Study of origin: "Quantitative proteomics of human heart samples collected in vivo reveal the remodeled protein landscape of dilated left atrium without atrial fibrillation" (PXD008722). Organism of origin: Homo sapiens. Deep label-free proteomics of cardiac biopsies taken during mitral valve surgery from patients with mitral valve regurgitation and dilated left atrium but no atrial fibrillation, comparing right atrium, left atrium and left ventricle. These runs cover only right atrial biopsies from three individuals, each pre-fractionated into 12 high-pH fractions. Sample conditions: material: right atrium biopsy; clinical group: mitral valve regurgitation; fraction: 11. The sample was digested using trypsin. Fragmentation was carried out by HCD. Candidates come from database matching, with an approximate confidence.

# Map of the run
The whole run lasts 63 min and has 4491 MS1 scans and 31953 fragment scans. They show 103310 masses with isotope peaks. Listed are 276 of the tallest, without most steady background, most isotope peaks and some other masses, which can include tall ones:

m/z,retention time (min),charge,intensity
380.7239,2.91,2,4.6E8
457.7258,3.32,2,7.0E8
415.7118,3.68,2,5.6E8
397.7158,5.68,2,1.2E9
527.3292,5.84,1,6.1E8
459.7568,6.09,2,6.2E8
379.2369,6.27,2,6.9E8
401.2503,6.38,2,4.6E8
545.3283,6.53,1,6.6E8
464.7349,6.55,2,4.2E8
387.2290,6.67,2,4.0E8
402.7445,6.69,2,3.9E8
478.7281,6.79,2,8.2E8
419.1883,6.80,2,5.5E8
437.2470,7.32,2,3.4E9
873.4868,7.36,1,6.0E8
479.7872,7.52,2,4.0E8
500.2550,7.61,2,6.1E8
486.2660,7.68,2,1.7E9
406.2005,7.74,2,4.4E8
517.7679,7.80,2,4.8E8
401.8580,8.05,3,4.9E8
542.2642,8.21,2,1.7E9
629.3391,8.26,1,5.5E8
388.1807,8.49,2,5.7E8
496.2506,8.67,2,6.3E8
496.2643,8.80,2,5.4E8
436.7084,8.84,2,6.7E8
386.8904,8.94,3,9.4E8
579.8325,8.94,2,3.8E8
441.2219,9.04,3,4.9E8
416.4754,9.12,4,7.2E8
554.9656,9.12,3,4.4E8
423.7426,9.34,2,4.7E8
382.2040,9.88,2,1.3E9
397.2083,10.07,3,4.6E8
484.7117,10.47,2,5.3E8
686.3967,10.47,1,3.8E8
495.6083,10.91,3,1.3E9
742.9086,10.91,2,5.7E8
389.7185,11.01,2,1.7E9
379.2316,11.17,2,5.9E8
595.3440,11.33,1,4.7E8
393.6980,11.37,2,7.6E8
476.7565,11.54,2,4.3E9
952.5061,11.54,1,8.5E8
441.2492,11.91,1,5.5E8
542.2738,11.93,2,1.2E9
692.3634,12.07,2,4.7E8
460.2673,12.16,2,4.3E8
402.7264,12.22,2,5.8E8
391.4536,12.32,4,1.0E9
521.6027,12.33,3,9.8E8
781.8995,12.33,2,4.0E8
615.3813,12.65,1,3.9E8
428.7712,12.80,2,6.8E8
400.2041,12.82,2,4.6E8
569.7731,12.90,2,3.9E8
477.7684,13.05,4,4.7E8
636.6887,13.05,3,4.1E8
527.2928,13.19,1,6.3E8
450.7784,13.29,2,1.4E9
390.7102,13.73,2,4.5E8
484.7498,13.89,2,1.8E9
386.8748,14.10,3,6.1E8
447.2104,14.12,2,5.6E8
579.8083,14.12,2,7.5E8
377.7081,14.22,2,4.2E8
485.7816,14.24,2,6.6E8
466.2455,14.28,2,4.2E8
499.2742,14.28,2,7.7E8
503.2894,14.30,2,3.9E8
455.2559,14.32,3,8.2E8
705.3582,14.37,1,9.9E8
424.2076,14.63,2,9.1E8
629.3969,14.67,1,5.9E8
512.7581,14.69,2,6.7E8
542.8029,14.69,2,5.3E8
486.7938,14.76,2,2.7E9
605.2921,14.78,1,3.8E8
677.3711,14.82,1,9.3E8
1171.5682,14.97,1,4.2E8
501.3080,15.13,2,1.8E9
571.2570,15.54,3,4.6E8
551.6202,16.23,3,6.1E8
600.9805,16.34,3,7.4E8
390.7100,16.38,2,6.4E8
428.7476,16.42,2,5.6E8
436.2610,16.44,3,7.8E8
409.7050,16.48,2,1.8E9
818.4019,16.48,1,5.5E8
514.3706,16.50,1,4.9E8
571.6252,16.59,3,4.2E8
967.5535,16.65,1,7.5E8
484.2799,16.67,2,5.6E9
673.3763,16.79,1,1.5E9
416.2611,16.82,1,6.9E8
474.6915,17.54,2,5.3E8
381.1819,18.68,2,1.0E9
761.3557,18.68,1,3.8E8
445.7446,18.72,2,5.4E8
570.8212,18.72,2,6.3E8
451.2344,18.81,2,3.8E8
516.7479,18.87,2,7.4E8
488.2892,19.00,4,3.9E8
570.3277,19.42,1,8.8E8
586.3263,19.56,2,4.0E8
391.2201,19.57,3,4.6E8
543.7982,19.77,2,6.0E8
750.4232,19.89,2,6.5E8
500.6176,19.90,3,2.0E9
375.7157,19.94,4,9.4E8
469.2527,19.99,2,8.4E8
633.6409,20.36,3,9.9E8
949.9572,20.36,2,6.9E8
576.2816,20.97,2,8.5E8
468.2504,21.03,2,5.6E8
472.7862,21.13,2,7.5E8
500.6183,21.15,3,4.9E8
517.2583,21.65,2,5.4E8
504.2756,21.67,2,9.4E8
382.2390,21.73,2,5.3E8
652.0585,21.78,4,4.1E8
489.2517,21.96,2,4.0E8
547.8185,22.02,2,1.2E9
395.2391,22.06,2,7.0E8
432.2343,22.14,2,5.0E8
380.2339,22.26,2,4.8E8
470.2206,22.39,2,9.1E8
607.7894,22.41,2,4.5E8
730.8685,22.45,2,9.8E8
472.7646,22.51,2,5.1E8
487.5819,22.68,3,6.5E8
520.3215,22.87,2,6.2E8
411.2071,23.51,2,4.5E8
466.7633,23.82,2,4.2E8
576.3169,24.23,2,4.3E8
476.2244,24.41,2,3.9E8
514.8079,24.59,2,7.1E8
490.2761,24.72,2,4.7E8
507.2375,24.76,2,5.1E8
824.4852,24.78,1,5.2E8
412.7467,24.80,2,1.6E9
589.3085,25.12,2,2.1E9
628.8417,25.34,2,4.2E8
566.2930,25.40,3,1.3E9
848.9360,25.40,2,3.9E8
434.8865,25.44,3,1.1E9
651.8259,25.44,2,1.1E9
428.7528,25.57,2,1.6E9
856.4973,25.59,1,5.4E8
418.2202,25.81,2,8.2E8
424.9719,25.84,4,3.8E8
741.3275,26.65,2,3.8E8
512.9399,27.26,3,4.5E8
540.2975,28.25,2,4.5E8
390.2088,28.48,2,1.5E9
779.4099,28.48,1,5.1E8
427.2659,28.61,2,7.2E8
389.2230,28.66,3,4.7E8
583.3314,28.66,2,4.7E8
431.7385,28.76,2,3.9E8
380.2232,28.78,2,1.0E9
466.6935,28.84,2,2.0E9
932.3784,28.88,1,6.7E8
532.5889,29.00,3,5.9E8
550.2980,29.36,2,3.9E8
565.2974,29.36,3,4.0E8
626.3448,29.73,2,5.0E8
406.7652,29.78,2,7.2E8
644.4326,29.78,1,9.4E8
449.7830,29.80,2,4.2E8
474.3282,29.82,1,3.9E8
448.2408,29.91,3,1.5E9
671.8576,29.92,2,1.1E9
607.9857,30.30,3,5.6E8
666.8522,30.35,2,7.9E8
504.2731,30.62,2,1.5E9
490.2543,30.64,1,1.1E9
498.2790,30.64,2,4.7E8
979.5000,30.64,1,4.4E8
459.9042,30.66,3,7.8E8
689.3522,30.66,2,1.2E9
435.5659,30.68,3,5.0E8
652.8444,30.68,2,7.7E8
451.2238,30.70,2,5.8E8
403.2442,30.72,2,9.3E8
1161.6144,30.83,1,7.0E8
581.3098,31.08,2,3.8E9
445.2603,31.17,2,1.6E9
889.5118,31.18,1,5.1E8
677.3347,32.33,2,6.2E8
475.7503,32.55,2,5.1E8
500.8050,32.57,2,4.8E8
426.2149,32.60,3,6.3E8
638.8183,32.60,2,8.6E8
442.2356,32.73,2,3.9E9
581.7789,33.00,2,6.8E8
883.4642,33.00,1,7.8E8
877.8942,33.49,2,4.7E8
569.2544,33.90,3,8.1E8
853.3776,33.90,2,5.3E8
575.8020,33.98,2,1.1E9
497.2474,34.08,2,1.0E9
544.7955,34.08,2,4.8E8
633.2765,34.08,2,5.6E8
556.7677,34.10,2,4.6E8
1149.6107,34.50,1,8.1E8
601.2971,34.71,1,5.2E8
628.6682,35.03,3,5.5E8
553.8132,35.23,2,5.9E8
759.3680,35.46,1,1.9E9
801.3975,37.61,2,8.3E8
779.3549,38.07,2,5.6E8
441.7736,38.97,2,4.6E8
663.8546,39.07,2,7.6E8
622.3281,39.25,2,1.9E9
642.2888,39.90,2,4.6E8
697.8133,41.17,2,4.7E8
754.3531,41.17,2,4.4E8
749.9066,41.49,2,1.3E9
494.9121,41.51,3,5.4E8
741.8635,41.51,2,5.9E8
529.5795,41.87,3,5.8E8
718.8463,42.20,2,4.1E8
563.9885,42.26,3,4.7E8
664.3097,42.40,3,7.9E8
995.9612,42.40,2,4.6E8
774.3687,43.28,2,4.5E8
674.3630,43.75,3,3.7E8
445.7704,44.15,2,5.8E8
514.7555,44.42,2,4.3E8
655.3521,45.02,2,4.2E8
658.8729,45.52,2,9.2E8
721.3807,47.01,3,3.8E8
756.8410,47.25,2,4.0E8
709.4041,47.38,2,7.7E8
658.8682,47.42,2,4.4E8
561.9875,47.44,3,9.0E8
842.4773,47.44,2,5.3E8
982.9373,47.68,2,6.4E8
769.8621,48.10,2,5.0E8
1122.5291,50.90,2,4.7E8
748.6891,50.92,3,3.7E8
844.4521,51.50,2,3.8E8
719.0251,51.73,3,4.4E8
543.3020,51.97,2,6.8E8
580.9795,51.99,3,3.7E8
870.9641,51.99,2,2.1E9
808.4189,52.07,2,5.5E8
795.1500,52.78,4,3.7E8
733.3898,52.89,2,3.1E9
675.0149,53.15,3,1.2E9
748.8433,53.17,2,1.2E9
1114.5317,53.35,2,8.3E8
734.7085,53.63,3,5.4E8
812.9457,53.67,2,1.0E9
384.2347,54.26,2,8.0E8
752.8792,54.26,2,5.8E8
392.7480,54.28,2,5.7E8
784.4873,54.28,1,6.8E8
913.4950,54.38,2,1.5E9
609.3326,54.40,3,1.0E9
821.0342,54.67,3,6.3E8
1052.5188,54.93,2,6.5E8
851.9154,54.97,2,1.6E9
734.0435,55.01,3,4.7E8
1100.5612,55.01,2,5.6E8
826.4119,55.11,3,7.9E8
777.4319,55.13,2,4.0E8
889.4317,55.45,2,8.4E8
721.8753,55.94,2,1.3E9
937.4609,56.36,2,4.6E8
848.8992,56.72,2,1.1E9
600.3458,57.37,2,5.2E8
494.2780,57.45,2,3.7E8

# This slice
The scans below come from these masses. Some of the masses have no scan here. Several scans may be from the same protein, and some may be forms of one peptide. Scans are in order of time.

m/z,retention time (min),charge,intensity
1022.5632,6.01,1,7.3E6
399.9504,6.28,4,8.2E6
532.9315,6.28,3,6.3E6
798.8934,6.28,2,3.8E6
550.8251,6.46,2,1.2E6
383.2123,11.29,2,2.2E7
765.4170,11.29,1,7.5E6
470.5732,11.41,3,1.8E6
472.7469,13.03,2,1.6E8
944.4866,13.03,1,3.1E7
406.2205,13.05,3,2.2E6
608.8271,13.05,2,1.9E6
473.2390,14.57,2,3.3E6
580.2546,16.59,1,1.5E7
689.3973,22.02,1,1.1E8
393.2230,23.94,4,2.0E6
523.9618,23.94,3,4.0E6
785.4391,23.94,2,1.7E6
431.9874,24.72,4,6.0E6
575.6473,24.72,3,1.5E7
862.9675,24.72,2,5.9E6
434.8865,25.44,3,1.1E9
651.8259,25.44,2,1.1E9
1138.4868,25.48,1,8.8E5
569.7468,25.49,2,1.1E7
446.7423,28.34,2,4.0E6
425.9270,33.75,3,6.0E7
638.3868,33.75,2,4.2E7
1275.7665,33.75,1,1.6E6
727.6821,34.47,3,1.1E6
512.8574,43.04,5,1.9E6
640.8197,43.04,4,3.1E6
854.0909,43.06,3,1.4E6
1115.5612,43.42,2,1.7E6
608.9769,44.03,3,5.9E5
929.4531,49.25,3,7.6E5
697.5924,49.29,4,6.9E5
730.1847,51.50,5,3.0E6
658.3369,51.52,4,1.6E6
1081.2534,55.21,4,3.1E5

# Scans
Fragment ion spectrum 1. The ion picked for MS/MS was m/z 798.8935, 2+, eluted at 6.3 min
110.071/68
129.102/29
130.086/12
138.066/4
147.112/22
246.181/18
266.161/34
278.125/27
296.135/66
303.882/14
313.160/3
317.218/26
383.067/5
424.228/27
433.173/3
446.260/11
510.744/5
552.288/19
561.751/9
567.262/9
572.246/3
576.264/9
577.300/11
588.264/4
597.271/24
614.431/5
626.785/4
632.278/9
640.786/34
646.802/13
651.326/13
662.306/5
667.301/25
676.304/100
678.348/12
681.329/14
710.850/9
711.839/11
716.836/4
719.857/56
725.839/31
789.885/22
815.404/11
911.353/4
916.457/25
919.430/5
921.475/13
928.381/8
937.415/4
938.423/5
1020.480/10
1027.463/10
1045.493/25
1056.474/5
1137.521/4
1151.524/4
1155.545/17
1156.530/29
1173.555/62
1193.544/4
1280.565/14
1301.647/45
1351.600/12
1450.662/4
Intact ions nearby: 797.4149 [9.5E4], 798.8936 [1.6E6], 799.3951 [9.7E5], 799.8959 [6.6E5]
Peak assignments:
110.071: Imm-H
129.102: y1-H2O
130.086: y1-NH3
147.112: y1
246.181: y2
266.161: internal HK
278.125: b3-H2O
296.135: b3
317.218: y3
424.228: b4
433.173: internal TMEA
446.260: y4
510.744: b9++
552.288: b5
567.262: b10-H2O++
576.264: b10++
577.300: y5
632.278: b11-NH3++
640.786: b11++
651.326: y11++
667.301: b12-H2O++
676.304: b12++
678.348: y6
681.329: b6
710.850: y12-H2O++
716.836: b13-H2O++
719.857: y12++
725.839: b13++
789.885: precursor-H2O++
815.404: y7
916.457: y8
919.430: b8
1020.480: b9
1045.493: y9
1151.524: b10
1155.545: y10-H2O
1156.530: y10-NH3
1173.555: y10
1280.565: b11
1301.647: y11
1351.600: b12
1450.662: b13
Putative IDs:
- SAHKQETHTMEAVK | very high, 99%
From: Phenylalanine--tRNA ligase, mitochondrial (FARS2, O95363)

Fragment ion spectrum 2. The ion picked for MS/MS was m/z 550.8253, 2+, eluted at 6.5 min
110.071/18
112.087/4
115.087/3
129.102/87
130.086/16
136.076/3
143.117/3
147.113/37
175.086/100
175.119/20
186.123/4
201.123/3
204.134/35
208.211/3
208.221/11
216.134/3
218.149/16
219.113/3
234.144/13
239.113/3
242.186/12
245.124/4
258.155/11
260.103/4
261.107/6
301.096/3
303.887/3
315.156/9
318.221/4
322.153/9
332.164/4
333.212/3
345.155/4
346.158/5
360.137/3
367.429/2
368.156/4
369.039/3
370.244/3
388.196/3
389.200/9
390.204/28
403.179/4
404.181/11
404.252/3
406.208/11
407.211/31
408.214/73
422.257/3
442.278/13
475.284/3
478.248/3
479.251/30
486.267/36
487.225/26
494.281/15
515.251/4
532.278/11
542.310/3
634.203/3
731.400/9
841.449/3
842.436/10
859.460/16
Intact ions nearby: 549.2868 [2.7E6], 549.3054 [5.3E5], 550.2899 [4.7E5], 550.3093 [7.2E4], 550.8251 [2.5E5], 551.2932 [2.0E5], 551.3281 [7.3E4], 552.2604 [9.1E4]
Peak assignments:
129.102: y1-H2O
130.086: y1-NH3
147.113: y1
216.134: y2-H2O
234.144: y2
242.186: b2
333.212: y3
370.244: b3
404.252: y4
475.284: y5
494.281: y9++
542.310: precursor-NH3++
731.400: y7
841.449: y8-H2O
842.436: y8-NH3
859.460: y8
Putative IDs:
- LKQQQAAVSK | very high, 99%
From: Syndetin (VPS50, Q96JG6)

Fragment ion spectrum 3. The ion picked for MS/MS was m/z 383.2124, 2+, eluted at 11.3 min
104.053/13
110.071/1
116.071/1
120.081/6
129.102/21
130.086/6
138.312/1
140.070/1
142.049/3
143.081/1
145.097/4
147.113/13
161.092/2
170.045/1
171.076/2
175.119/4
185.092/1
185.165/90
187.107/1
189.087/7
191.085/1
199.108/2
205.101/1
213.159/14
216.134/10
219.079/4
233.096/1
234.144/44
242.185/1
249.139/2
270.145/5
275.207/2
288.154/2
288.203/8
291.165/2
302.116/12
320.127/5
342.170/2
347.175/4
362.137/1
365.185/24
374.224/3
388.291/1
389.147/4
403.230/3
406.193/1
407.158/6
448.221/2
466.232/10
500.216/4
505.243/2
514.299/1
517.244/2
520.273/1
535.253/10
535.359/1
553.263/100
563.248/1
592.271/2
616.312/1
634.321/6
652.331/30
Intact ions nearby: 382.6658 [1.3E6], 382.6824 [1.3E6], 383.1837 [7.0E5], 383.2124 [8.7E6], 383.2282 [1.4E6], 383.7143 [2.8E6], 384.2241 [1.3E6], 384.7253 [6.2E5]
Peak assignments:
104.053: Imm-M
129.102: y1-H2O
130.086: y1-NH3
147.113: y1
161.092: internal ST-CO
171.076: internal ST-H2O
185.165: a2
187.107: internal VS
189.087: internal ST
191.085: internal MS-CO
205.101: internal TM-CO
213.159: b2
216.134: y2-H2O
219.079: internal MS
233.096: internal TM
234.144: y2
270.145: internal VST-H2O
288.154: internal VST
302.116: internal STM-H2O
320.127: internal STM
347.175: y3-H2O
365.185: y3
407.158: internal STMS
448.221: y4-H2O
466.232: y4
535.253: y5-H2O
553.263: y5
634.321: y6-H2O
652.331: y6
Putative IDs:
- LVSTMSK | very high, 99%
From: PRKCA-binding protein (PICK1, Q9NRD5)

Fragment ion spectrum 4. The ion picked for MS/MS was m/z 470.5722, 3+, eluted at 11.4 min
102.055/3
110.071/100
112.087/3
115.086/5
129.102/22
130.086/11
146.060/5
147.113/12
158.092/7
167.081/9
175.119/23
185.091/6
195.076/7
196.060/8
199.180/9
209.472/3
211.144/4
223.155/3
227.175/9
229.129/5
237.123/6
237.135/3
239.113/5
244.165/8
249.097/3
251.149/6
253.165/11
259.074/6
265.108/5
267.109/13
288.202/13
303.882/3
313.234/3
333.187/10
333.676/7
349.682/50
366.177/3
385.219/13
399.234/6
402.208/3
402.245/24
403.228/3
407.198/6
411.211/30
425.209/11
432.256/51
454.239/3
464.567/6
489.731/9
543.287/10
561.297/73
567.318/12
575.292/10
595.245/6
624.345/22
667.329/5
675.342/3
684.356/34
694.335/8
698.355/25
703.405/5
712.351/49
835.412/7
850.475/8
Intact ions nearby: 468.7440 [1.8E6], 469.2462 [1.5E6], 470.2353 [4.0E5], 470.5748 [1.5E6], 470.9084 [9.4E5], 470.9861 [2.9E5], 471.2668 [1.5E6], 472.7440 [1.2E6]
Peak assignments:
102.055: Imm-E
110.071: Imm-H
112.087: Imm-R-NH3
158.092: y1-NH3
175.119: y1
229.129: y2-NH3
239.113: internal HE-CO
249.097: internal HE-H2O
253.165: b2-NH3
267.109: internal HE
333.187: y3
349.682: y6++
366.177: internal HEV
385.219: b3
425.209: b6++
432.256: y4
464.567: precursor-H2O+++
489.731: b7++
543.287: y5-H2O
561.297: y5
575.292: b4
684.356: a5
694.335: b5-H2O
698.355: y6
712.351: b5
835.412: y7
Putative IDs:
- LRDW(+3.99)HHEVSAR | high, 90%
From: Isoform 3 of PDZ and LIM domain protein 5 (PDLIM5, Q96HC4-3) (or a close relative)

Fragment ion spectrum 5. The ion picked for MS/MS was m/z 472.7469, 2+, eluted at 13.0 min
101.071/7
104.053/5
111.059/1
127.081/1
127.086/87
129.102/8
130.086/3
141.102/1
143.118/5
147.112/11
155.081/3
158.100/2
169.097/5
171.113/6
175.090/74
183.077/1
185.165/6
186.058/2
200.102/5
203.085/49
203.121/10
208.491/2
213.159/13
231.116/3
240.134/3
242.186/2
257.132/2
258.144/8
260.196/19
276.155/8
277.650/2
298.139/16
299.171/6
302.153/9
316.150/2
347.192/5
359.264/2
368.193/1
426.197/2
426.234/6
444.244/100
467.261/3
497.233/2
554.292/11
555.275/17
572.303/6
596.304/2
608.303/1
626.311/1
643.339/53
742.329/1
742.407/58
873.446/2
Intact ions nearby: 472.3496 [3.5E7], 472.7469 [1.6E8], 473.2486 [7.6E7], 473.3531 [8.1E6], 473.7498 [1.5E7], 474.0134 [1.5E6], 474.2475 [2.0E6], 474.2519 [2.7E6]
Peak assignments:
101.071: Imm-Q
104.053: Imm-M
129.102: y1-H2O
130.086: y1-NH3
141.102: internal PA-CO
143.118: internal VA-CO
147.112: y1
169.097: internal PA
171.113: internal VA
175.090: a2
200.102: internal AQ
203.085: b2
203.121: internal MV-CO
231.116: internal MV
258.144: y2-H2O
276.155: y2
277.650: y5-H2O++
298.139: internal PAE
299.171: internal VAQ
302.153: b3
347.192: y3
368.193: internal AQPA
426.197: internal QPAE
426.234: y4-H2O
444.244: y4
554.292: y5-H2O
555.275: y5-NH3
572.303: y5
626.311: y6-NH3
643.339: y6
742.407: y7
873.446: y8
Putative IDs:
- AMVAQPAEK | very high, 99%
From: Protein Niban 1 (NIBAN1, Q9BZQ8)

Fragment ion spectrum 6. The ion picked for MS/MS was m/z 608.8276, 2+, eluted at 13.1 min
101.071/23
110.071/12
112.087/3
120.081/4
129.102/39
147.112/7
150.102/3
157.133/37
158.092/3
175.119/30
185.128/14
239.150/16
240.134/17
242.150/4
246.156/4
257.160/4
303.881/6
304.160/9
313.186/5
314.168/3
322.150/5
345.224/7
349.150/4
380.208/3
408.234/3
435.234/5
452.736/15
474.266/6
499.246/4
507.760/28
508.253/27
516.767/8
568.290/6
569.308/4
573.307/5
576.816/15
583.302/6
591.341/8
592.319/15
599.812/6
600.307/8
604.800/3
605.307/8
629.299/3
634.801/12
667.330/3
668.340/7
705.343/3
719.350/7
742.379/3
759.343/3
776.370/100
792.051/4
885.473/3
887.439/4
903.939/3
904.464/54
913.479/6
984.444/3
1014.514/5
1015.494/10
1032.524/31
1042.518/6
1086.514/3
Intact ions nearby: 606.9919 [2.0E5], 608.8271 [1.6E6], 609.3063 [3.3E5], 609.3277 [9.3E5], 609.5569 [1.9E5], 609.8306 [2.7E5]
Peak assignments:
101.071: Imm-Q
112.087: Imm-R-NH3
157.133: a2
158.092: y1-NH3
175.119: y1
185.128: b2
242.150: internal IQ
246.156: y2
257.160: internal QK
313.186: b3
345.224: y3
452.736: y8++
474.266: y4
507.760: y9-H2O++
508.253: y9-NH3++
516.767: y9++
573.307: y10++
600.307: precursor-NH3++
605.307: y5
719.350: y6
759.343: y7-NH3
776.370: y7
887.439: y8-NH3
904.464: y8
1014.514: y9-H2O
1015.494: y9-NH3
1032.524: y9
Putative IDs:
- AIQKGNMEVAR | very high, 99%
From: Charged multivesicular body protein 1b (CHMP1B, Q7LBR1)

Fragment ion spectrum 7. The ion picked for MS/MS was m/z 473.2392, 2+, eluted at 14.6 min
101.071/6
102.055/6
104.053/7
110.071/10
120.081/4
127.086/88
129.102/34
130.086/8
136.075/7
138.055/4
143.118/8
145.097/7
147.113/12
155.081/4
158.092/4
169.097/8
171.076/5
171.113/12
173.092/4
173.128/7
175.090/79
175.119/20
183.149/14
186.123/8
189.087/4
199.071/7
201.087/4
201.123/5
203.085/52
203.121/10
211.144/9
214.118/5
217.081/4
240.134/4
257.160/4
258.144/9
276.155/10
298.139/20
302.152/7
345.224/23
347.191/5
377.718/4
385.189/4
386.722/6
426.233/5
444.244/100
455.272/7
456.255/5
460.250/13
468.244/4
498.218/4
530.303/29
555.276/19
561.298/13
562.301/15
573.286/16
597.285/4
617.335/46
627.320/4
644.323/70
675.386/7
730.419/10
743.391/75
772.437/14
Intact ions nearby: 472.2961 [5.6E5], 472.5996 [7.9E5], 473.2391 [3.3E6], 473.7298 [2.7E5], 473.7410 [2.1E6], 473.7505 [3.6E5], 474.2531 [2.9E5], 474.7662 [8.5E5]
Relative to scan 5, the neutral mass is about 0.98 Da heavier. The peaks in common include that scan's b2, b3, y1, y2, y3 and y4. Moved by the same mass: scan 5's y5 to 573.286, y6 to 644.323, y7 to 743.391.
Peak assignments:
102.055: Imm-E
104.053: Imm-M
129.102: y1-H2O
130.086: y1-NH3
143.118: internal VA-CO
147.113: y1
169.097: internal PA
171.113: internal VA
173.092: internal AQ(+0.98)-CO
175.090: a2
201.087: internal AQ(+0.98)
203.085: b2
258.144: y2-H2O
276.155: y2
298.139: internal AQ(+0.98)P
302.152: b3
347.191: y3
426.233: y4-H2O
444.244: y4
555.276: y5-H2O
573.286: y5
644.323: y6
743.391: y7
Putative IDs:
- AMVAQ(+0.98)PAEK | very high, 99%
From: Protein Niban 1 (NIBAN1, Q9BZQ8)

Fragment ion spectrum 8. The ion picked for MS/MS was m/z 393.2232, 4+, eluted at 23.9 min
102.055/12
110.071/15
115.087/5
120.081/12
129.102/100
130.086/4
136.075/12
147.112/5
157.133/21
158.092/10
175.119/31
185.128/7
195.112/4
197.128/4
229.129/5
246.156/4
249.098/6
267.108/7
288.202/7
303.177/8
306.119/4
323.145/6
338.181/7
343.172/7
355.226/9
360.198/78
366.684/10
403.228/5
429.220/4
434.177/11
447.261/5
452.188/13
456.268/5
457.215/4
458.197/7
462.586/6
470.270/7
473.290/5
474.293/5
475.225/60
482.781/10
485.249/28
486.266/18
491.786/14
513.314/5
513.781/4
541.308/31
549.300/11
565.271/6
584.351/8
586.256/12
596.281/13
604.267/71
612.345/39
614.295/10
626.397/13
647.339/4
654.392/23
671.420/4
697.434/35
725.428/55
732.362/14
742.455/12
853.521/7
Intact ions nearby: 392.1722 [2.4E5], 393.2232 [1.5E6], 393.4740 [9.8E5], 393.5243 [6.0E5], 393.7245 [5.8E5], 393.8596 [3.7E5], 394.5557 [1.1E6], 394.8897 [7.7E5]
Peak assignments:
102.055: Imm-E
157.133: a2
158.092: y1-NH3
175.119: y1
185.128: b2
229.129: y2-NH3
246.156: y2
303.177: y3
343.172: y4-NH3
360.198: y4
366.684: y7++
458.197: y5-NH3
462.586: y13+++
470.270: internal ARLE
475.225: y5
486.266: y14+++
586.256: y6-H2O
604.267: y6
626.397: a6
654.392: b6
697.434: a7
725.428: b7
732.362: y7
Putative IDs:
- LAARLEALKEN(+0.98)GGAR | very high, 99%
From: Apolipoprotein A-I (APOA1, P02647)

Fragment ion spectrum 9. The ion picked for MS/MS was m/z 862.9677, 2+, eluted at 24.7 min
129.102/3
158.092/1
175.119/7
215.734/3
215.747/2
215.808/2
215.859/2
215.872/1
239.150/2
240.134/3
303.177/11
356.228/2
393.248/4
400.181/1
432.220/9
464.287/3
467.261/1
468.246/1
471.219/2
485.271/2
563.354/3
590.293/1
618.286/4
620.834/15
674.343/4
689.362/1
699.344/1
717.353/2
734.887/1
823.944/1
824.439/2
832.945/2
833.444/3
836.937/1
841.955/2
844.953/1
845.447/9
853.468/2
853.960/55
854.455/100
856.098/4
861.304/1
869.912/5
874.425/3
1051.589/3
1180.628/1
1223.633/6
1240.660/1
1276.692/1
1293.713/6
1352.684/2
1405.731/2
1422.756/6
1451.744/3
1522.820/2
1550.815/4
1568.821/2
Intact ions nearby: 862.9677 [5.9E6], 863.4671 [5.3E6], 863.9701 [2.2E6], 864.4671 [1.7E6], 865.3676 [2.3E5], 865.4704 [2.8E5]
Peak assignments:
158.092: y1-NH3
175.119: y1
239.150: b2-H2O
240.134: b2-NH3
303.177: y3
356.228: b3
432.220: y4
467.261: b4-H2O
468.246: b4-NH3
485.271: b4
620.834: y11++
674.343: y6
734.887: y13++
853.960: precursor-H2O++
854.455: precursor-NH3++
874.425: y8
1051.589: b9
1223.633: y11-NH3
1240.660: y11
1276.692: b11-NH3
1293.713: b11
1352.684: y12-NH3
1405.731: b12-NH3
1422.756: b12
1451.744: y13-NH3
1522.820: a14
1550.815: b14
Putative IDs:
- QKVEPLRAELQ(+0.98)EGAR | very high, 98%
From: Apolipoprotein A-I (APOA1, P02647)

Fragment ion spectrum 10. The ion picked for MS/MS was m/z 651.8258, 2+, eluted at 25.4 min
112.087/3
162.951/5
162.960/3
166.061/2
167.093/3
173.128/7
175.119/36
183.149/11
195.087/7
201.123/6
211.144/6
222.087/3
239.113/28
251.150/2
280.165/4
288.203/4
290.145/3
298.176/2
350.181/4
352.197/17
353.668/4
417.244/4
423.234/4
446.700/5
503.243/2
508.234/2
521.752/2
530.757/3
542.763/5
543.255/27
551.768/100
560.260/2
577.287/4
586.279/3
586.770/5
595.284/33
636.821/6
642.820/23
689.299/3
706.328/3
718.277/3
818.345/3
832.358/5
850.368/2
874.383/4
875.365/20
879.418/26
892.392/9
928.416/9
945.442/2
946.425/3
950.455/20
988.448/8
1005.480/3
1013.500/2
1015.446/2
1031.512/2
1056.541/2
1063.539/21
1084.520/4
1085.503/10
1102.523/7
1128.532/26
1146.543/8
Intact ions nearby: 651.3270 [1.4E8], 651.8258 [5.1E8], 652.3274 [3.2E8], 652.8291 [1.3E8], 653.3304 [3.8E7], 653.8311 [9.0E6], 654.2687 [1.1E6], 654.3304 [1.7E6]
Peak assignments:
112.087: Imm-R-NH3
173.128: a2
175.119: y1
183.149: internal PL-CO
201.123: b2
211.144: internal PL
280.165: b3-H2O
290.145: y2
298.176: b3
353.668: y5++
446.700: y7++
503.243: y8++
542.763: y9-H2O++
543.255: y9-NH3++
551.768: y9++
560.260: y4-NH3
577.287: y4
586.279: y10-H2O++
586.770: y10-NH3++
595.284: y10++
642.820: precursor-H2O++
689.299: y5-NH3
706.328: y5
818.345: y6-NH3
874.383: y7-H2O
875.365: y7-NH3
892.392: y7
988.448: y8-NH3
1005.480: y8
1013.500: b9
1084.520: y9-H2O
1085.503: y9-NH3
1102.523: y9
1128.532: b10
Putative IDs:
- LSPLGEEMRDR | very high, 99%
From: Apolipoprotein A-I (APOA1, P02647)

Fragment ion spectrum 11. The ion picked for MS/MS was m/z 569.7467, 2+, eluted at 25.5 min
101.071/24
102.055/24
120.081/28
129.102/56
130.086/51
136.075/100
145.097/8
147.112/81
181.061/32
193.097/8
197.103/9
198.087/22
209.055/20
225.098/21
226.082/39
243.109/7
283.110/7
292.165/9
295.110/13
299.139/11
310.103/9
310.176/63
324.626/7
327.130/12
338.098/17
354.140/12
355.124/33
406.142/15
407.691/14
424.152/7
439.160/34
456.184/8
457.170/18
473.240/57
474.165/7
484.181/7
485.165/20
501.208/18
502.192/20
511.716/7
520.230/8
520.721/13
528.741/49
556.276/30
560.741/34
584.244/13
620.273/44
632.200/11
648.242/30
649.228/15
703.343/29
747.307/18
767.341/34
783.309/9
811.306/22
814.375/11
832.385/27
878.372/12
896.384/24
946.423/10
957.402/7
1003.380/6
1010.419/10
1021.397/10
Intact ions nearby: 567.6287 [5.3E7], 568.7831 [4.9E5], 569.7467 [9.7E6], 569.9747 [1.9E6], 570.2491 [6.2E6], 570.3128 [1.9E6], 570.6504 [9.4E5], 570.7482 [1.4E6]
Peak assignments:
101.071: a1
102.055: Imm-E
120.081: Imm-F
129.102: y1-H2O
130.086: y1-NH3
136.075: Imm-Y
147.112: y1
225.098: b2-H2O
226.082: b2-NH3
243.109: b2
292.165: y2-H2O
295.110: internal FM(+15.99)
310.176: y2
354.140: b3-H2O
355.124: b3-NH3
406.142: internal EFM(+15.99)-H2O
424.152: internal EFM(+15.99)
473.240: y3
474.165: internal M(+15.99)YY
501.208: b4-H2O
502.192: b4-NH3
556.276: y4-CH4SO
560.741: precursor-H2O++
620.273: y4
648.242: b5-H2O
649.228: b5-NH3
703.343: y5-CH4SO
767.341: y5
811.306: b6-H2O
832.385: y6-CH4SO
878.372: y6-H2O
896.384: y6
946.423: y7-CH4SO
1010.419: y7
Putative IDs:
- QNEFM(+15.99)YYK | very high, 99%
From: Histone-lysine N-methyltransferase SMYD1 (SMYD1, Q8NB12)

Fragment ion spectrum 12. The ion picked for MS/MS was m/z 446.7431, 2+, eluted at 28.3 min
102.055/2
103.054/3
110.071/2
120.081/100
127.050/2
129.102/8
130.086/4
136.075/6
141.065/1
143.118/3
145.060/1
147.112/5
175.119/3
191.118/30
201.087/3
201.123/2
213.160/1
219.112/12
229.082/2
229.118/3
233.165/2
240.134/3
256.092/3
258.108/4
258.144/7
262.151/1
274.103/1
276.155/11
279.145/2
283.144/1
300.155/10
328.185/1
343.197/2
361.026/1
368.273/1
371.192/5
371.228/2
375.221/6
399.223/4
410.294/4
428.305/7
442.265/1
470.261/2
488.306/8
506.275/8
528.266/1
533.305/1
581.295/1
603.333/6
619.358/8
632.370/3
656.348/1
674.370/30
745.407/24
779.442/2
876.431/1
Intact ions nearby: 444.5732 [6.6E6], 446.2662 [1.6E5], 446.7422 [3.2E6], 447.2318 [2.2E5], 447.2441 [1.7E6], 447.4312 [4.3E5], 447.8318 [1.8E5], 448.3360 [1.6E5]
Peak assignments:
102.055: Imm-E
120.081: Imm-F
129.102: y1-H2O
130.086: y1-NH3
147.112: y1
191.118: a2
201.123: internal DL-CO
213.160: internal LV
219.112: b2
229.118: internal DL
258.108: internal AAD
258.144: y2-H2O
262.151: a3
276.155: y2
300.155: internal ADL
328.185: internal DLV
371.192: internal AADL
375.221: y3
399.223: internal ADLV
488.306: y4
603.333: y5
674.370: y6
745.407: y7
Putative IDs:
- FAADLVEK | very high, 99%
From: A-kinase anchor protein 11 (AKAP11, Q9UKA4)

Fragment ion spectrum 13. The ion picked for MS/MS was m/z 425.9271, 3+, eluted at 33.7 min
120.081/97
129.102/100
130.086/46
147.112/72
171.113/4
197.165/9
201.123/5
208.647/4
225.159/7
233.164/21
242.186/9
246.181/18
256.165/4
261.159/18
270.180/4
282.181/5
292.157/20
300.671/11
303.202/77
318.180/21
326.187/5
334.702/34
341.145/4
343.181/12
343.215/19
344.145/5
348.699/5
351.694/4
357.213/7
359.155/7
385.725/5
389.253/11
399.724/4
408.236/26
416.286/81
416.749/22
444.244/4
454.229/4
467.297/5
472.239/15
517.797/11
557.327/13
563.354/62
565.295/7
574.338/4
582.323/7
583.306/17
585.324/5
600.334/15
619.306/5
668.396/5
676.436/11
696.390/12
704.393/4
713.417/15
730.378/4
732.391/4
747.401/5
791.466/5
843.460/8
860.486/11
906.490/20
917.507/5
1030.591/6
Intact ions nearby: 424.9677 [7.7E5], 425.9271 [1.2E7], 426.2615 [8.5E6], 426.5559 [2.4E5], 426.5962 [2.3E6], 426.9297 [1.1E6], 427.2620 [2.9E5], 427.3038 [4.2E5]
Peak assignments:
120.081: Imm-F
129.102: y1-H2O
130.086: y1-NH3
147.112: y1
171.113: internal LG
208.647: y4++
225.159: b2-NH3
233.164: internal LF-CO
242.186: b2
246.181: y2
261.159: internal LF
270.180: internal LGV
282.181: y5++
292.157: b5-NH3++
300.671: b5++
303.202: y3
318.180: internal FLG
344.145: internal DDL
348.699: b6-NH3++
357.213: b6++
359.155: internal KDD
416.286: y4
467.297: b4-H2O
472.239: internal LKDD
517.797: y9++
563.354: y5
574.338: y10++
582.323: b5-H2O
583.306: b5-NH3
600.334: b5
676.436: y6
696.390: b6-NH3
713.417: b6
791.466: y7
843.460: b7-NH3
860.486: b7
906.490: y8
1030.591: b9
Putative IDs:
- KLKDDLFLGVK | very high, 99%
From: Histone-lysine N-methyltransferase SMYD1 (SMYD1, Q8NB12)

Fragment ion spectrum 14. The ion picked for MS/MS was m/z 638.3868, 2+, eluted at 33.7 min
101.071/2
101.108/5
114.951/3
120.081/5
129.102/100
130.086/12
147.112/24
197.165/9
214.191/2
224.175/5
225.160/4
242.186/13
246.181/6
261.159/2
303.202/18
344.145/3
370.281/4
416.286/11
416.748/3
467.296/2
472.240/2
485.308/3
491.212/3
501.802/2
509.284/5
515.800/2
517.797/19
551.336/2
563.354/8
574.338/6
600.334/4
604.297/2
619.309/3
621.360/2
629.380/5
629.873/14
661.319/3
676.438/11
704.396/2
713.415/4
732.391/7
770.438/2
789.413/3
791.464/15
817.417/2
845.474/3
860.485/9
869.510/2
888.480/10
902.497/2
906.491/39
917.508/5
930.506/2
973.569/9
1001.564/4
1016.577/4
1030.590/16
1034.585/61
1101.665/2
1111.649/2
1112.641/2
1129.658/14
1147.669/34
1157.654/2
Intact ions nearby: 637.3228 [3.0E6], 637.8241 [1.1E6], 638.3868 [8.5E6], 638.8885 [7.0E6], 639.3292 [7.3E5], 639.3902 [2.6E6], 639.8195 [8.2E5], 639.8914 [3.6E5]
Same neutral mass as scan 13, in a different charge state and at about the same time. Recurring here: scan 13's y3, y4, y5, y6, y7, y8, y9++ and y10++.
Peak assignments:
101.108: a1
120.081: Imm-F
129.102: y1-H2O
130.086: y1-NH3
147.112: y1
214.191: a2
224.175: b2-H2O
225.160: b2-NH3
242.186: b2
246.181: y2
261.159: internal LF
303.202: y3
344.145: internal DDL
370.281: b3
416.286: y4
467.296: b4-H2O
472.240: internal LKDD
485.308: b4
491.212: internal DDLF
509.284: y9-NH3++
515.800: b9++
517.797: y9++
563.354: y5
574.338: y10++
600.334: b5
629.380: precursor-H2O++
629.873: precursor-NH3++
676.438: y6
713.415: b6
791.464: y7
860.485: b7
888.480: y8-H2O
906.491: y8
973.569: b8
1016.577: y9-H2O
1030.590: b9
1034.585: y9
1101.665: a10
1111.649: b10-H2O
1112.641: b10-NH3
1129.658: b10
1147.669: y10
Putative IDs:
- KLKDDLFLGVK | very high, 99%
From: Histone-lysine N-methyltransferase SMYD1 (SMYD1, Q8NB12)

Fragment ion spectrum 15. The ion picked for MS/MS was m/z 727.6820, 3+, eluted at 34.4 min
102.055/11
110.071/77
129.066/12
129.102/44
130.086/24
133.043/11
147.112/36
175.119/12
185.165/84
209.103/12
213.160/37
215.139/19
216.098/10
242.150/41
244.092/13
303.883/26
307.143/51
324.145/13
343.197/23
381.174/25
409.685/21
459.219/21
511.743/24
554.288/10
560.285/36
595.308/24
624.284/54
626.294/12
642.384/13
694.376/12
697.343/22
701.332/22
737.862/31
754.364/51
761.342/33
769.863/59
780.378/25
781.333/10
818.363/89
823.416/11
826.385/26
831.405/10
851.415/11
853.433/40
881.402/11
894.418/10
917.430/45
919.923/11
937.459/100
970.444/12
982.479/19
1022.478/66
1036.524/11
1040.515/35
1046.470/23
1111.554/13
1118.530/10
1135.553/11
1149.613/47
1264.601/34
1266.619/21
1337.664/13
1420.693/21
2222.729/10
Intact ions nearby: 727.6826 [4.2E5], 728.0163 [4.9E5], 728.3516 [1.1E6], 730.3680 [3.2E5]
Peak assignments:
102.055: Imm-E
110.071: Imm-H
129.066: b2
129.102: y1-H2O
130.086: y1-NH3
133.043: Imm-C(cam)
147.112: y1
209.103: internal HA
215.139: internal LT
216.098: internal TN
242.150: b3
307.143: y2
324.145: internal WH
343.197: b4
381.174: y6++
409.685: y7++
459.219: y8++
511.743: b10++
560.285: y5-CH4SO
624.284: y5
626.294: b6-NH3
697.343: y6-CH4SO
701.332: y13++
737.862: y14-CH4SO++
754.364: y7-CH4SO
761.342: y6
769.863: y14++
780.378: b7
818.363: y7
823.416: a8
851.415: b8
853.433: y8-CH4SO
881.402: b17++
917.430: y8
919.923: y16++
970.444: y17++
982.479: y9-CH4SO
1022.478: b10
1046.470: y9
1118.530: b11-NH3
1135.553: b11
1264.601: b12
1266.619: y12-CH4SO
1337.664: y13-CH4SO
1420.693: b14
Putative IDs:
- AGLTNWHAGNIEVGHGM(+15.99)IC(+57.02)K | very high, 99%
From: Histone-lysine N-methyltransferase SMYD1 (SMYD1, Q8NB12)

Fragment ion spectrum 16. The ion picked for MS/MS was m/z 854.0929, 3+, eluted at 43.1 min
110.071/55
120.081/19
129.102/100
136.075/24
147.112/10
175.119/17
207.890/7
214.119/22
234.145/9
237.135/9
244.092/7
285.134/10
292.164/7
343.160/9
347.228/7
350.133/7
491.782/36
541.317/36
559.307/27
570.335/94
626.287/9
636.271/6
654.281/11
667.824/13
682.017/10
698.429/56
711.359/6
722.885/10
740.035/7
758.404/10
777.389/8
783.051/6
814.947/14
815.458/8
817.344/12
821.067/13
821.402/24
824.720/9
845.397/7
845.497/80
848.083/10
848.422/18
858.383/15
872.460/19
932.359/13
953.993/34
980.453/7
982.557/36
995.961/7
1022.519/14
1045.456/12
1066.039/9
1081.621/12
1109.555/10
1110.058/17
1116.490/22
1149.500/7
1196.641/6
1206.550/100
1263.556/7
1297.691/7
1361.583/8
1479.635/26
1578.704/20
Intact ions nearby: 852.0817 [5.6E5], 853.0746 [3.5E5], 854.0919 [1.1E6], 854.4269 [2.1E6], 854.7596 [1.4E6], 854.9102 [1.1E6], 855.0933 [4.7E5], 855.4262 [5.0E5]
Peak assignments:
110.071: Imm-H
120.081: Imm-F
136.075: Imm-Y
175.119: y1
214.119: b2
237.135: internal VH
244.092: internal NE
285.134: internal HF
343.160: b3
491.782: y8++
541.317: y9++
570.335: y5
626.287: a6
636.271: b6-H2O
654.281: b6
698.429: y6
722.885: y12++
740.035: y19+++
758.404: y13++
783.051: y20+++
814.947: y14++
817.344: b7
821.067: y21+++
821.402: y21+++ 13C
845.497: y7
848.083: precursor-H2O+++
848.422: precursor-NH3+++
858.383: b15++
872.460: y15++
953.993: y16++
982.557: y8
995.961: b17++
1022.519: y17++
1045.456: b9
1066.039: y18++
1081.621: y9
1109.555: y19++
1110.058: y19++ 13C
1116.490: b10
1196.641: y10
1263.556: b11
1297.691: y11
1479.635: b13
1578.704: b14
Putative IDs:
- VNESSHYDLAFTDVHFKPGQIR | very high, 99%
From: Tripeptidyl-peptidase 2 (TPP2, P29144)

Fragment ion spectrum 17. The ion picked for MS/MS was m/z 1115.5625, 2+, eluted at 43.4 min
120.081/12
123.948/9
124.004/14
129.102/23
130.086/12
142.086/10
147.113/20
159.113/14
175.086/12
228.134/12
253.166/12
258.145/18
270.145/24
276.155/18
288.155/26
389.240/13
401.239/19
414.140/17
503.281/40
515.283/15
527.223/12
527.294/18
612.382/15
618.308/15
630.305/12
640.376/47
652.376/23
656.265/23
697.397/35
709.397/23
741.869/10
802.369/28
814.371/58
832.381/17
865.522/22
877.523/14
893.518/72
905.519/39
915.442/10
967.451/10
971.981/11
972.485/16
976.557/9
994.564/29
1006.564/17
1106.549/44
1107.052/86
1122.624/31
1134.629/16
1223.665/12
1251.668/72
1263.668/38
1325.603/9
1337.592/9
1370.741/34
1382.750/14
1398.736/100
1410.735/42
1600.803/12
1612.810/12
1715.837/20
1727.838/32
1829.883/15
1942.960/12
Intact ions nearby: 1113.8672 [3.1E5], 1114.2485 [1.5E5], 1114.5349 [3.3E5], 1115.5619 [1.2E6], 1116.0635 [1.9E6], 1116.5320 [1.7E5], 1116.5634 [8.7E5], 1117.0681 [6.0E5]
Peak assignments: no ion series assigned
Putative IDs: no peptide assigned

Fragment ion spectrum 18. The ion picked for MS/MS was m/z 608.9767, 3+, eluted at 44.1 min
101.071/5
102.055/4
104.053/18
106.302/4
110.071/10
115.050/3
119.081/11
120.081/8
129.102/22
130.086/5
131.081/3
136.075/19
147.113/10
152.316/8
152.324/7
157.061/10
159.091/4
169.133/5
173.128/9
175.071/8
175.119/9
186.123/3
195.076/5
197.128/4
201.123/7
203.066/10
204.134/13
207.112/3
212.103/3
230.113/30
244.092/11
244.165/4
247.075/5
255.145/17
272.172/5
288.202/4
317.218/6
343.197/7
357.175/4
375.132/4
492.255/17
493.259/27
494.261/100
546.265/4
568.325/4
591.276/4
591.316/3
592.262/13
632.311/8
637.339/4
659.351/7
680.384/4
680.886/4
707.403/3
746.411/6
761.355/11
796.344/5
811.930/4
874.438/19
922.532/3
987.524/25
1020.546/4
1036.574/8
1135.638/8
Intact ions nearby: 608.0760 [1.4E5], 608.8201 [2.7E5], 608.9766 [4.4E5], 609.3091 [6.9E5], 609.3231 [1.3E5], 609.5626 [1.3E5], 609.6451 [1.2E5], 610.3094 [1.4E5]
Peak assignments:
101.071: Imm-Q
104.053: Imm-M
129.102: y1-H2O
130.086: y1-NH3
136.075: Imm-Y
147.113: y1
175.071: a2
186.123: y2-H2O
203.066: b2
204.134: y2
317.218: y3
357.175: internal DQI
375.132: internal MDQ
568.325: y10++
680.384: y12-NH3++
680.886: y12-NH3++ 13C
707.403: y6
746.411: y13++
811.930: y14++
922.532: y8
1036.574: y9
1135.638: y10
Putative IDs:
- SDMDQIVNSKNYLIGK | very high, 99%
From: Protein Niban 1 (NIBAN1, Q9BZQ8)

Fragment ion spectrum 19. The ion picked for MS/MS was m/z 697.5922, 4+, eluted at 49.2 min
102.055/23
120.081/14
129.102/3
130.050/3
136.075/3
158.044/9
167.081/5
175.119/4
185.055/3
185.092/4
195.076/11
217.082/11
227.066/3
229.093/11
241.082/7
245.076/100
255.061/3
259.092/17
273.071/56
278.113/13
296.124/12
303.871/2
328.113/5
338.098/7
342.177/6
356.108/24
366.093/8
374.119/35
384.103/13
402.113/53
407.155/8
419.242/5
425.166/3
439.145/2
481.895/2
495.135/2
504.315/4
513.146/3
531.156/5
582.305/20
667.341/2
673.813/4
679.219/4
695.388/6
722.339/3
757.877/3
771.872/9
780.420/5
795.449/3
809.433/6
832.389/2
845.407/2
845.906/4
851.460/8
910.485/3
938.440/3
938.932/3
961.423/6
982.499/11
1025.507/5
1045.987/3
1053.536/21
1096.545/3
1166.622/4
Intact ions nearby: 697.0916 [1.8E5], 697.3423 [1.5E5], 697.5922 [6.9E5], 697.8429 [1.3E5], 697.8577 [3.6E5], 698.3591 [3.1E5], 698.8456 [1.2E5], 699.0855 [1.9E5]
Peak assignments:
102.055: Imm-E
120.081: Imm-F
136.075: Imm-Y
175.119: y1
419.242: y3
481.895: b11+++
582.305: y4
673.813: b10++
695.388: y5
722.339: b11++
771.872: b12++
809.433: y6
845.407: b13++
845.906: b13++ 13C
910.485: y7
938.440: b15++
961.423: b7
1025.507: y8
1045.987: b17++
1096.545: y9
Putative IDs:
- LC(+57.02)REC(+57.02)LEKQEPVFADTNIYMLR as its M+2 isotope | very high, 99%
From: Histone-lysine N-methyltransferase SMYD1 (SMYD1, Q8NB12)

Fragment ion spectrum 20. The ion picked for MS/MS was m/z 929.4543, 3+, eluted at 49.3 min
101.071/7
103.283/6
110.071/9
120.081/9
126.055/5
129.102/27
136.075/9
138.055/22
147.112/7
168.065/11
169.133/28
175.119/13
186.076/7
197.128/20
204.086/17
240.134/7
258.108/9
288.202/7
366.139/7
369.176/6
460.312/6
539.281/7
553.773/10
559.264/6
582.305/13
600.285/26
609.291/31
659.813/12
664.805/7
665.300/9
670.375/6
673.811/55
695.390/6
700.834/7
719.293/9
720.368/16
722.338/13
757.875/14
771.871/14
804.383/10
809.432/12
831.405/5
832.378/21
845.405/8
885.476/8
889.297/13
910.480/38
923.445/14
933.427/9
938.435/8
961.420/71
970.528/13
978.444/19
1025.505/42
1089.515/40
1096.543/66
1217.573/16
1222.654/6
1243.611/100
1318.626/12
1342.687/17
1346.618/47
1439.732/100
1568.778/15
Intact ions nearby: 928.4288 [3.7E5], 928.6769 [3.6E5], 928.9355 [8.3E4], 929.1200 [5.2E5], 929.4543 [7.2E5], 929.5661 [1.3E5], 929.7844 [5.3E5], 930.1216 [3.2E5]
Peak assignments:
101.071: Imm-Q
120.081: Imm-F
136.075: Imm-Y
169.133: internal PV-CO
175.119: y1
197.128: internal PV
258.108: internal QE
288.202: y2
559.264: b4
582.305: y4
600.285: b9-H2O++
609.291: b9++
664.805: b10-H2O++
665.300: b10-NH3++
673.811: b10++
695.390: y5
719.293: b5
720.368: y12++
722.338: b11++
771.871: b12++
804.383: a6
809.432: y6
832.378: b6
845.405: b13++
910.480: y7
923.445: precursor-NH3+++
933.427: a7
938.435: b15++
961.420: b7
1025.505: y8
1089.515: b8
1096.543: y9
1217.573: b9
1243.611: y10
1318.626: a10
1342.687: y11
1346.618: b10
1439.732: y12
1568.778: y13
Putative IDs:
- LC(+57.02)REC(+57.02)LEKQEPVFADTNIYMLR as its M+1 isotope | very high, 99%
From: Histone-lysine N-methyltransferase SMYD1 (SMYD1, Q8NB12)

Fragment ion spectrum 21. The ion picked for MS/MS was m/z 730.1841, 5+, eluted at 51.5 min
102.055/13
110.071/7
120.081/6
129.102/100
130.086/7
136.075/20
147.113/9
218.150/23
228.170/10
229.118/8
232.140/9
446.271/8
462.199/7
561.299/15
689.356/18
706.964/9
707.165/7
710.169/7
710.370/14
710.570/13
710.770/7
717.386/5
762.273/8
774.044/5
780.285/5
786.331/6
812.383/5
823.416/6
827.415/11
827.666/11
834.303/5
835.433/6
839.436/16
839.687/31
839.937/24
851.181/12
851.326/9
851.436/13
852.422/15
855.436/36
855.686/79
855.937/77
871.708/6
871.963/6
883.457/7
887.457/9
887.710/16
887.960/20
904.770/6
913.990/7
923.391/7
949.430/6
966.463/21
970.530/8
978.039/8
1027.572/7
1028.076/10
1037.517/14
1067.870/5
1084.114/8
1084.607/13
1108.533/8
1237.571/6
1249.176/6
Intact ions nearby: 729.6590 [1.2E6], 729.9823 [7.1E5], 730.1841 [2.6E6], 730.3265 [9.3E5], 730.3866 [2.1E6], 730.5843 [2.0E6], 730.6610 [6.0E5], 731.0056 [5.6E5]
Peak assignments:
102.055: Imm-E
110.071: Imm-H
129.102: y1-H2O
130.086: y1-NH3
136.075: Imm-Y
147.113: y1
218.150: y2
228.170: b2
462.199: y7++
710.169: y29^5
710.370: y29^5 13C
710.570: y29^5 13C2
710.770: y29^5 13C3
774.044: y19+++
786.331: y6
812.383: y20+++
923.391: y7
978.039: b16++
1027.572: b17++
1028.076: b17++ 13C
1084.114: b18++
1084.607: b18++ 13C
Putative IDs:
- VKLERPVIYIDQTRENVLVETLNHEM(+15.99)YEAK as its M+1 isotope | high, 85%
From: Amine oxidase [flavin-containing] B (MAOB, P27338)

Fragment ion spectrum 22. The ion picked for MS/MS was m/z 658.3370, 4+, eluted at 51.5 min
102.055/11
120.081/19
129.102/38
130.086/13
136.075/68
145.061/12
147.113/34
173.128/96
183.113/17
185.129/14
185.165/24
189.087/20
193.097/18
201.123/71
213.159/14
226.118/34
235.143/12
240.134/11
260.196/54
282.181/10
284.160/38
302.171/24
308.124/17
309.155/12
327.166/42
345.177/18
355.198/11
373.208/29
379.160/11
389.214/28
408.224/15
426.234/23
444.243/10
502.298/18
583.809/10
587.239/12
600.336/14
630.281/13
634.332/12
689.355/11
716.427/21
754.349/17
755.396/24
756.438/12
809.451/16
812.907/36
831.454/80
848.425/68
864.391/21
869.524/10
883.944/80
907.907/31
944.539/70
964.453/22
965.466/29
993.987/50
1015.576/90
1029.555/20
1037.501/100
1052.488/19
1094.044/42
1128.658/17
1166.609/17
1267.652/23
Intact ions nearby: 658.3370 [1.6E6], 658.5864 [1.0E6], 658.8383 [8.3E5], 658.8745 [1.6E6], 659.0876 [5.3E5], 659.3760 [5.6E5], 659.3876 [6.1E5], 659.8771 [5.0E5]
Peak assignments:
102.055: Imm-E
129.102: y1-H2O
130.086: y1-NH3
136.075: Imm-Y
145.061: b2
147.113: y1
173.128: internal VT-CO
183.113: internal VT-H2O
185.165: internal VL-CO
201.123: internal VT
213.159: internal VL
226.118: b3-H2O
260.196: y2
308.124: internal SGY
327.166: b4-H2O
345.177: b4
379.160: internal SGYA
426.234: b5-H2O
444.243: b5
583.809: y9++
600.336: y5
634.332: y10++
755.396: y12++
756.438: y6
812.907: y13++
848.425: y14++
869.524: y7
883.944: y15++
965.466: y16++
993.987: y17++
1029.555: y8
1037.501: y18++
1094.044: y19++
1166.609: y9
1267.652: y10
Putative IDs:
- GSVTVLSGYAADEITHC(+57.02)IRPQDIK | very high, 99%
From: RNA demethylase ALKBH5 (ALKBH5, Q6P6C2)
Another precursor seems to contribute: TSIAIDTIINQK, charge 2, m/z 658.87; its peaks: b2 189.087, b3 302.171, b4 373.208, y3 389.214, y4 502.298, y6 716.427, y7 831.454, y8 944.539, y9 1015.576, y10 1128.658

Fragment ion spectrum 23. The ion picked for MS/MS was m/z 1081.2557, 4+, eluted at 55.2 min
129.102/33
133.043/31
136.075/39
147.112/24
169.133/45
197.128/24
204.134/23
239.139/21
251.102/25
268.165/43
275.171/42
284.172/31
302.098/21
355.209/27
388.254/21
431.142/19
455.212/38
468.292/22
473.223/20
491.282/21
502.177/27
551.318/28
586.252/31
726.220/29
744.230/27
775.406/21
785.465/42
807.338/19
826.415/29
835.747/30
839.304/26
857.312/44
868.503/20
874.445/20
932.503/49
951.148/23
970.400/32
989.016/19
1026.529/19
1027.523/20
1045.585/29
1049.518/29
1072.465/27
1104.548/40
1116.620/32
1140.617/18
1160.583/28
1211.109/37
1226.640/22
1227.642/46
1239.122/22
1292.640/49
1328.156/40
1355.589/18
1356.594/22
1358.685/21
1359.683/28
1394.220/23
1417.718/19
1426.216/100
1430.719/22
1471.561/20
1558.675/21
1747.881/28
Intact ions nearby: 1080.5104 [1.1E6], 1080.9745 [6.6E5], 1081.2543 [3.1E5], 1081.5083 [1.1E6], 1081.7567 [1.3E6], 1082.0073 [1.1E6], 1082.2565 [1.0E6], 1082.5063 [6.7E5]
Peak assignments:
129.102: y1-H2O
133.043: Imm-C(cam)
136.075: Imm-Y
147.112: y1
169.133: internal PV-CO
197.128: internal PV
251.102: a2
268.165: internal APV
284.172: y2
302.098: internal DGE
355.209: y3
431.142: internal DGEE
468.292: y4
726.220: b6-H2O
744.230: b6
785.465: y7
839.304: b7-H2O
857.312: b7
868.503: y8-CH4SO
874.445: y16++
932.503: y8
951.148: y26+++
970.400: b8
989.016: y18++
1045.585: y9
1116.620: y10
1160.583: y21++
1211.109: y22++
1292.640: y23++
1328.156: y24++
1394.220: y26-CH4SO++
1426.216: y26++
1471.561: b13
1747.881: y16
Putative IDs:
- DYC(+57.02)GTM(+15.99)IIDGEEAPVAYTLDDTKPEGNYAAIM(+15.99)GFILAHK | high, 90%
From: Amine oxidase [flavin-containing] B (MAOB, P27338)
Another precursor seems to contribute: IMNGEADAMSLDGGFVYIAGK, charge 2, m/z 1080.01; its peaks: y2 204.134, y3 275.171, y4 388.254, y5 551.318, y10 1026.529, y12 1226.640

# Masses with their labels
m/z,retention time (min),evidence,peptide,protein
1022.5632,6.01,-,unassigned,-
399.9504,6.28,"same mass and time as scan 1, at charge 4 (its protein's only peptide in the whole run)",SAHKQETHTMEAVK,FARS2 (rests on one peptide)
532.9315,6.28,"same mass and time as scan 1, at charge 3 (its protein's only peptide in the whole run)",SAHKQETHTMEAVK,FARS2 (rests on one peptide)
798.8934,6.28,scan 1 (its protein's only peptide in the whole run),SAHKQETHTMEAVK,FARS2 (rests on one peptide)
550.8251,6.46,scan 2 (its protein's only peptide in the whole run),LKQQQAAVSK,VPS50 (rests on one peptide)
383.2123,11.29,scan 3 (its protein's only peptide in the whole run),LVSTMSK,PICK1 (rests on one peptide)
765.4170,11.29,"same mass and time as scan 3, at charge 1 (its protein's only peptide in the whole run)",LVSTMSK,PICK1 (rests on one peptide)
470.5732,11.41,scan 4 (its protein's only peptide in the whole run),LRDW(+3.99)HHEVSAR,PDLIM5 (or a close relative) (rests on one peptide)
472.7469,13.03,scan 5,AMVAQPAEK,NIBAN1
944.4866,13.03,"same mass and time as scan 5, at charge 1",AMVAQPAEK,NIBAN1
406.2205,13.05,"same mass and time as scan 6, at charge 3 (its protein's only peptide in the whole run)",AIQKGNMEVAR,CHMP1B (rests on one peptide)
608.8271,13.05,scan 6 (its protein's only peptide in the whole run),AIQKGNMEVAR,CHMP1B (rests on one peptide)
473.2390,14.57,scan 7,AMVAQ(+0.98)PAEK,NIBAN1
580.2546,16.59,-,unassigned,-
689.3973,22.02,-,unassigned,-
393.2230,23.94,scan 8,LAARLEALKEN(+0.98)GGAR,APOA1
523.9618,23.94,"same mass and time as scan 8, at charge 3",LAARLEALKEN(+0.98)GGAR,APOA1
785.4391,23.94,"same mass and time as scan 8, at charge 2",LAARLEALKEN(+0.98)GGAR,APOA1
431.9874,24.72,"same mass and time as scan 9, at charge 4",QKVEPLRAELQ(+0.98)EGAR,APOA1
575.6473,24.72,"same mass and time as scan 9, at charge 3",QKVEPLRAELQ(+0.98)EGAR,APOA1
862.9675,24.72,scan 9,QKVEPLRAELQ(+0.98)EGAR,APOA1
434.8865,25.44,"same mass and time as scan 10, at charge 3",LSPLGEEMRDR,APOA1
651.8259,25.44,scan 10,LSPLGEEMRDR,APOA1
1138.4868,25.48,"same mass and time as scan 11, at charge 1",QNEFM(+15.99)YYK,SMYD1
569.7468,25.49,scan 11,QNEFM(+15.99)YYK,SMYD1
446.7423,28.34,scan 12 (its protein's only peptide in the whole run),FAADLVEK,AKAP11 (rests on one peptide)
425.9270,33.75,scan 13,KLKDDLFLGVK,SMYD1
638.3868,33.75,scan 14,KLKDDLFLGVK,SMYD1
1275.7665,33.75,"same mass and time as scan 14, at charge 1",KLKDDLFLGVK,SMYD1
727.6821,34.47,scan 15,AGLTNWHAGNIEVGHGM(+15.99)IC(+57.02)K,SMYD1
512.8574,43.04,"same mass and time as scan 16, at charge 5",VNESSHYDLAFTDVHFKPGQIR,TPP2
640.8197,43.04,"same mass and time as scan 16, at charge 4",VNESSHYDLAFTDVHFKPGQIR,TPP2
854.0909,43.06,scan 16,VNESSHYDLAFTDVHFKPGQIR,TPP2
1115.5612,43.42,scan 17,unassigned,-
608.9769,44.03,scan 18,SDMDQIVNSKNYLIGK,NIBAN1
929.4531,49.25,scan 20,LC(+57.02)REC(+57.02)LEKQEPVFADTNIYMLR as its M+1 isotope,SMYD1
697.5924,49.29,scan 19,LC(+57.02)REC(+57.02)LEKQEPVFADTNIYMLR as its M+2 isotope,SMYD1
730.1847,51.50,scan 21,VKLERPVIYIDQTRENVLVETLNHEM(+15.99)YEAK as its M+1 isotope,MAOB
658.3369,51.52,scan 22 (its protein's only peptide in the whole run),GSVTVLSGYAADEITHC(+57.02)IRPQDIK,ALKBH5 (rests on one peptide)
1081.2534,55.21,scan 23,DYC(+57.02)GTM(+15.99)IIDGEEAPVAYTLDDTKPEGNYAAIM(+15.99)GFILAHK,MAOB

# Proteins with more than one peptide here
- Scans 5, 7 and 18: 2 peptides of Protein Niban 1 (NIBAN1, Q9BZQ8). These scans cover residues 311-326 and 329-337 of its 928 residues.
- Scans 8, 9 and 10: 3 peptides of Apolipoprotein A-I (APOA1, P02647). These scans cover residues 141-155, 165-175 and 198-212 of its 267 residues.
- Scans 11, 13, 14, 15, 19 and 20: 4 peptides of Histone-lysine N-methyltransferase SMYD1 (SMYD1, Q8NB12). These scans cover residues 282-292, 331-352, 399-418 and 453-460 of its 490 residues.
- Scans 21 and 23: 2 peptides of Amine oxidase [flavin-containing] B (MAOB, P27338). These scans cover residues 229-258 and 310-348 of its 520 residues.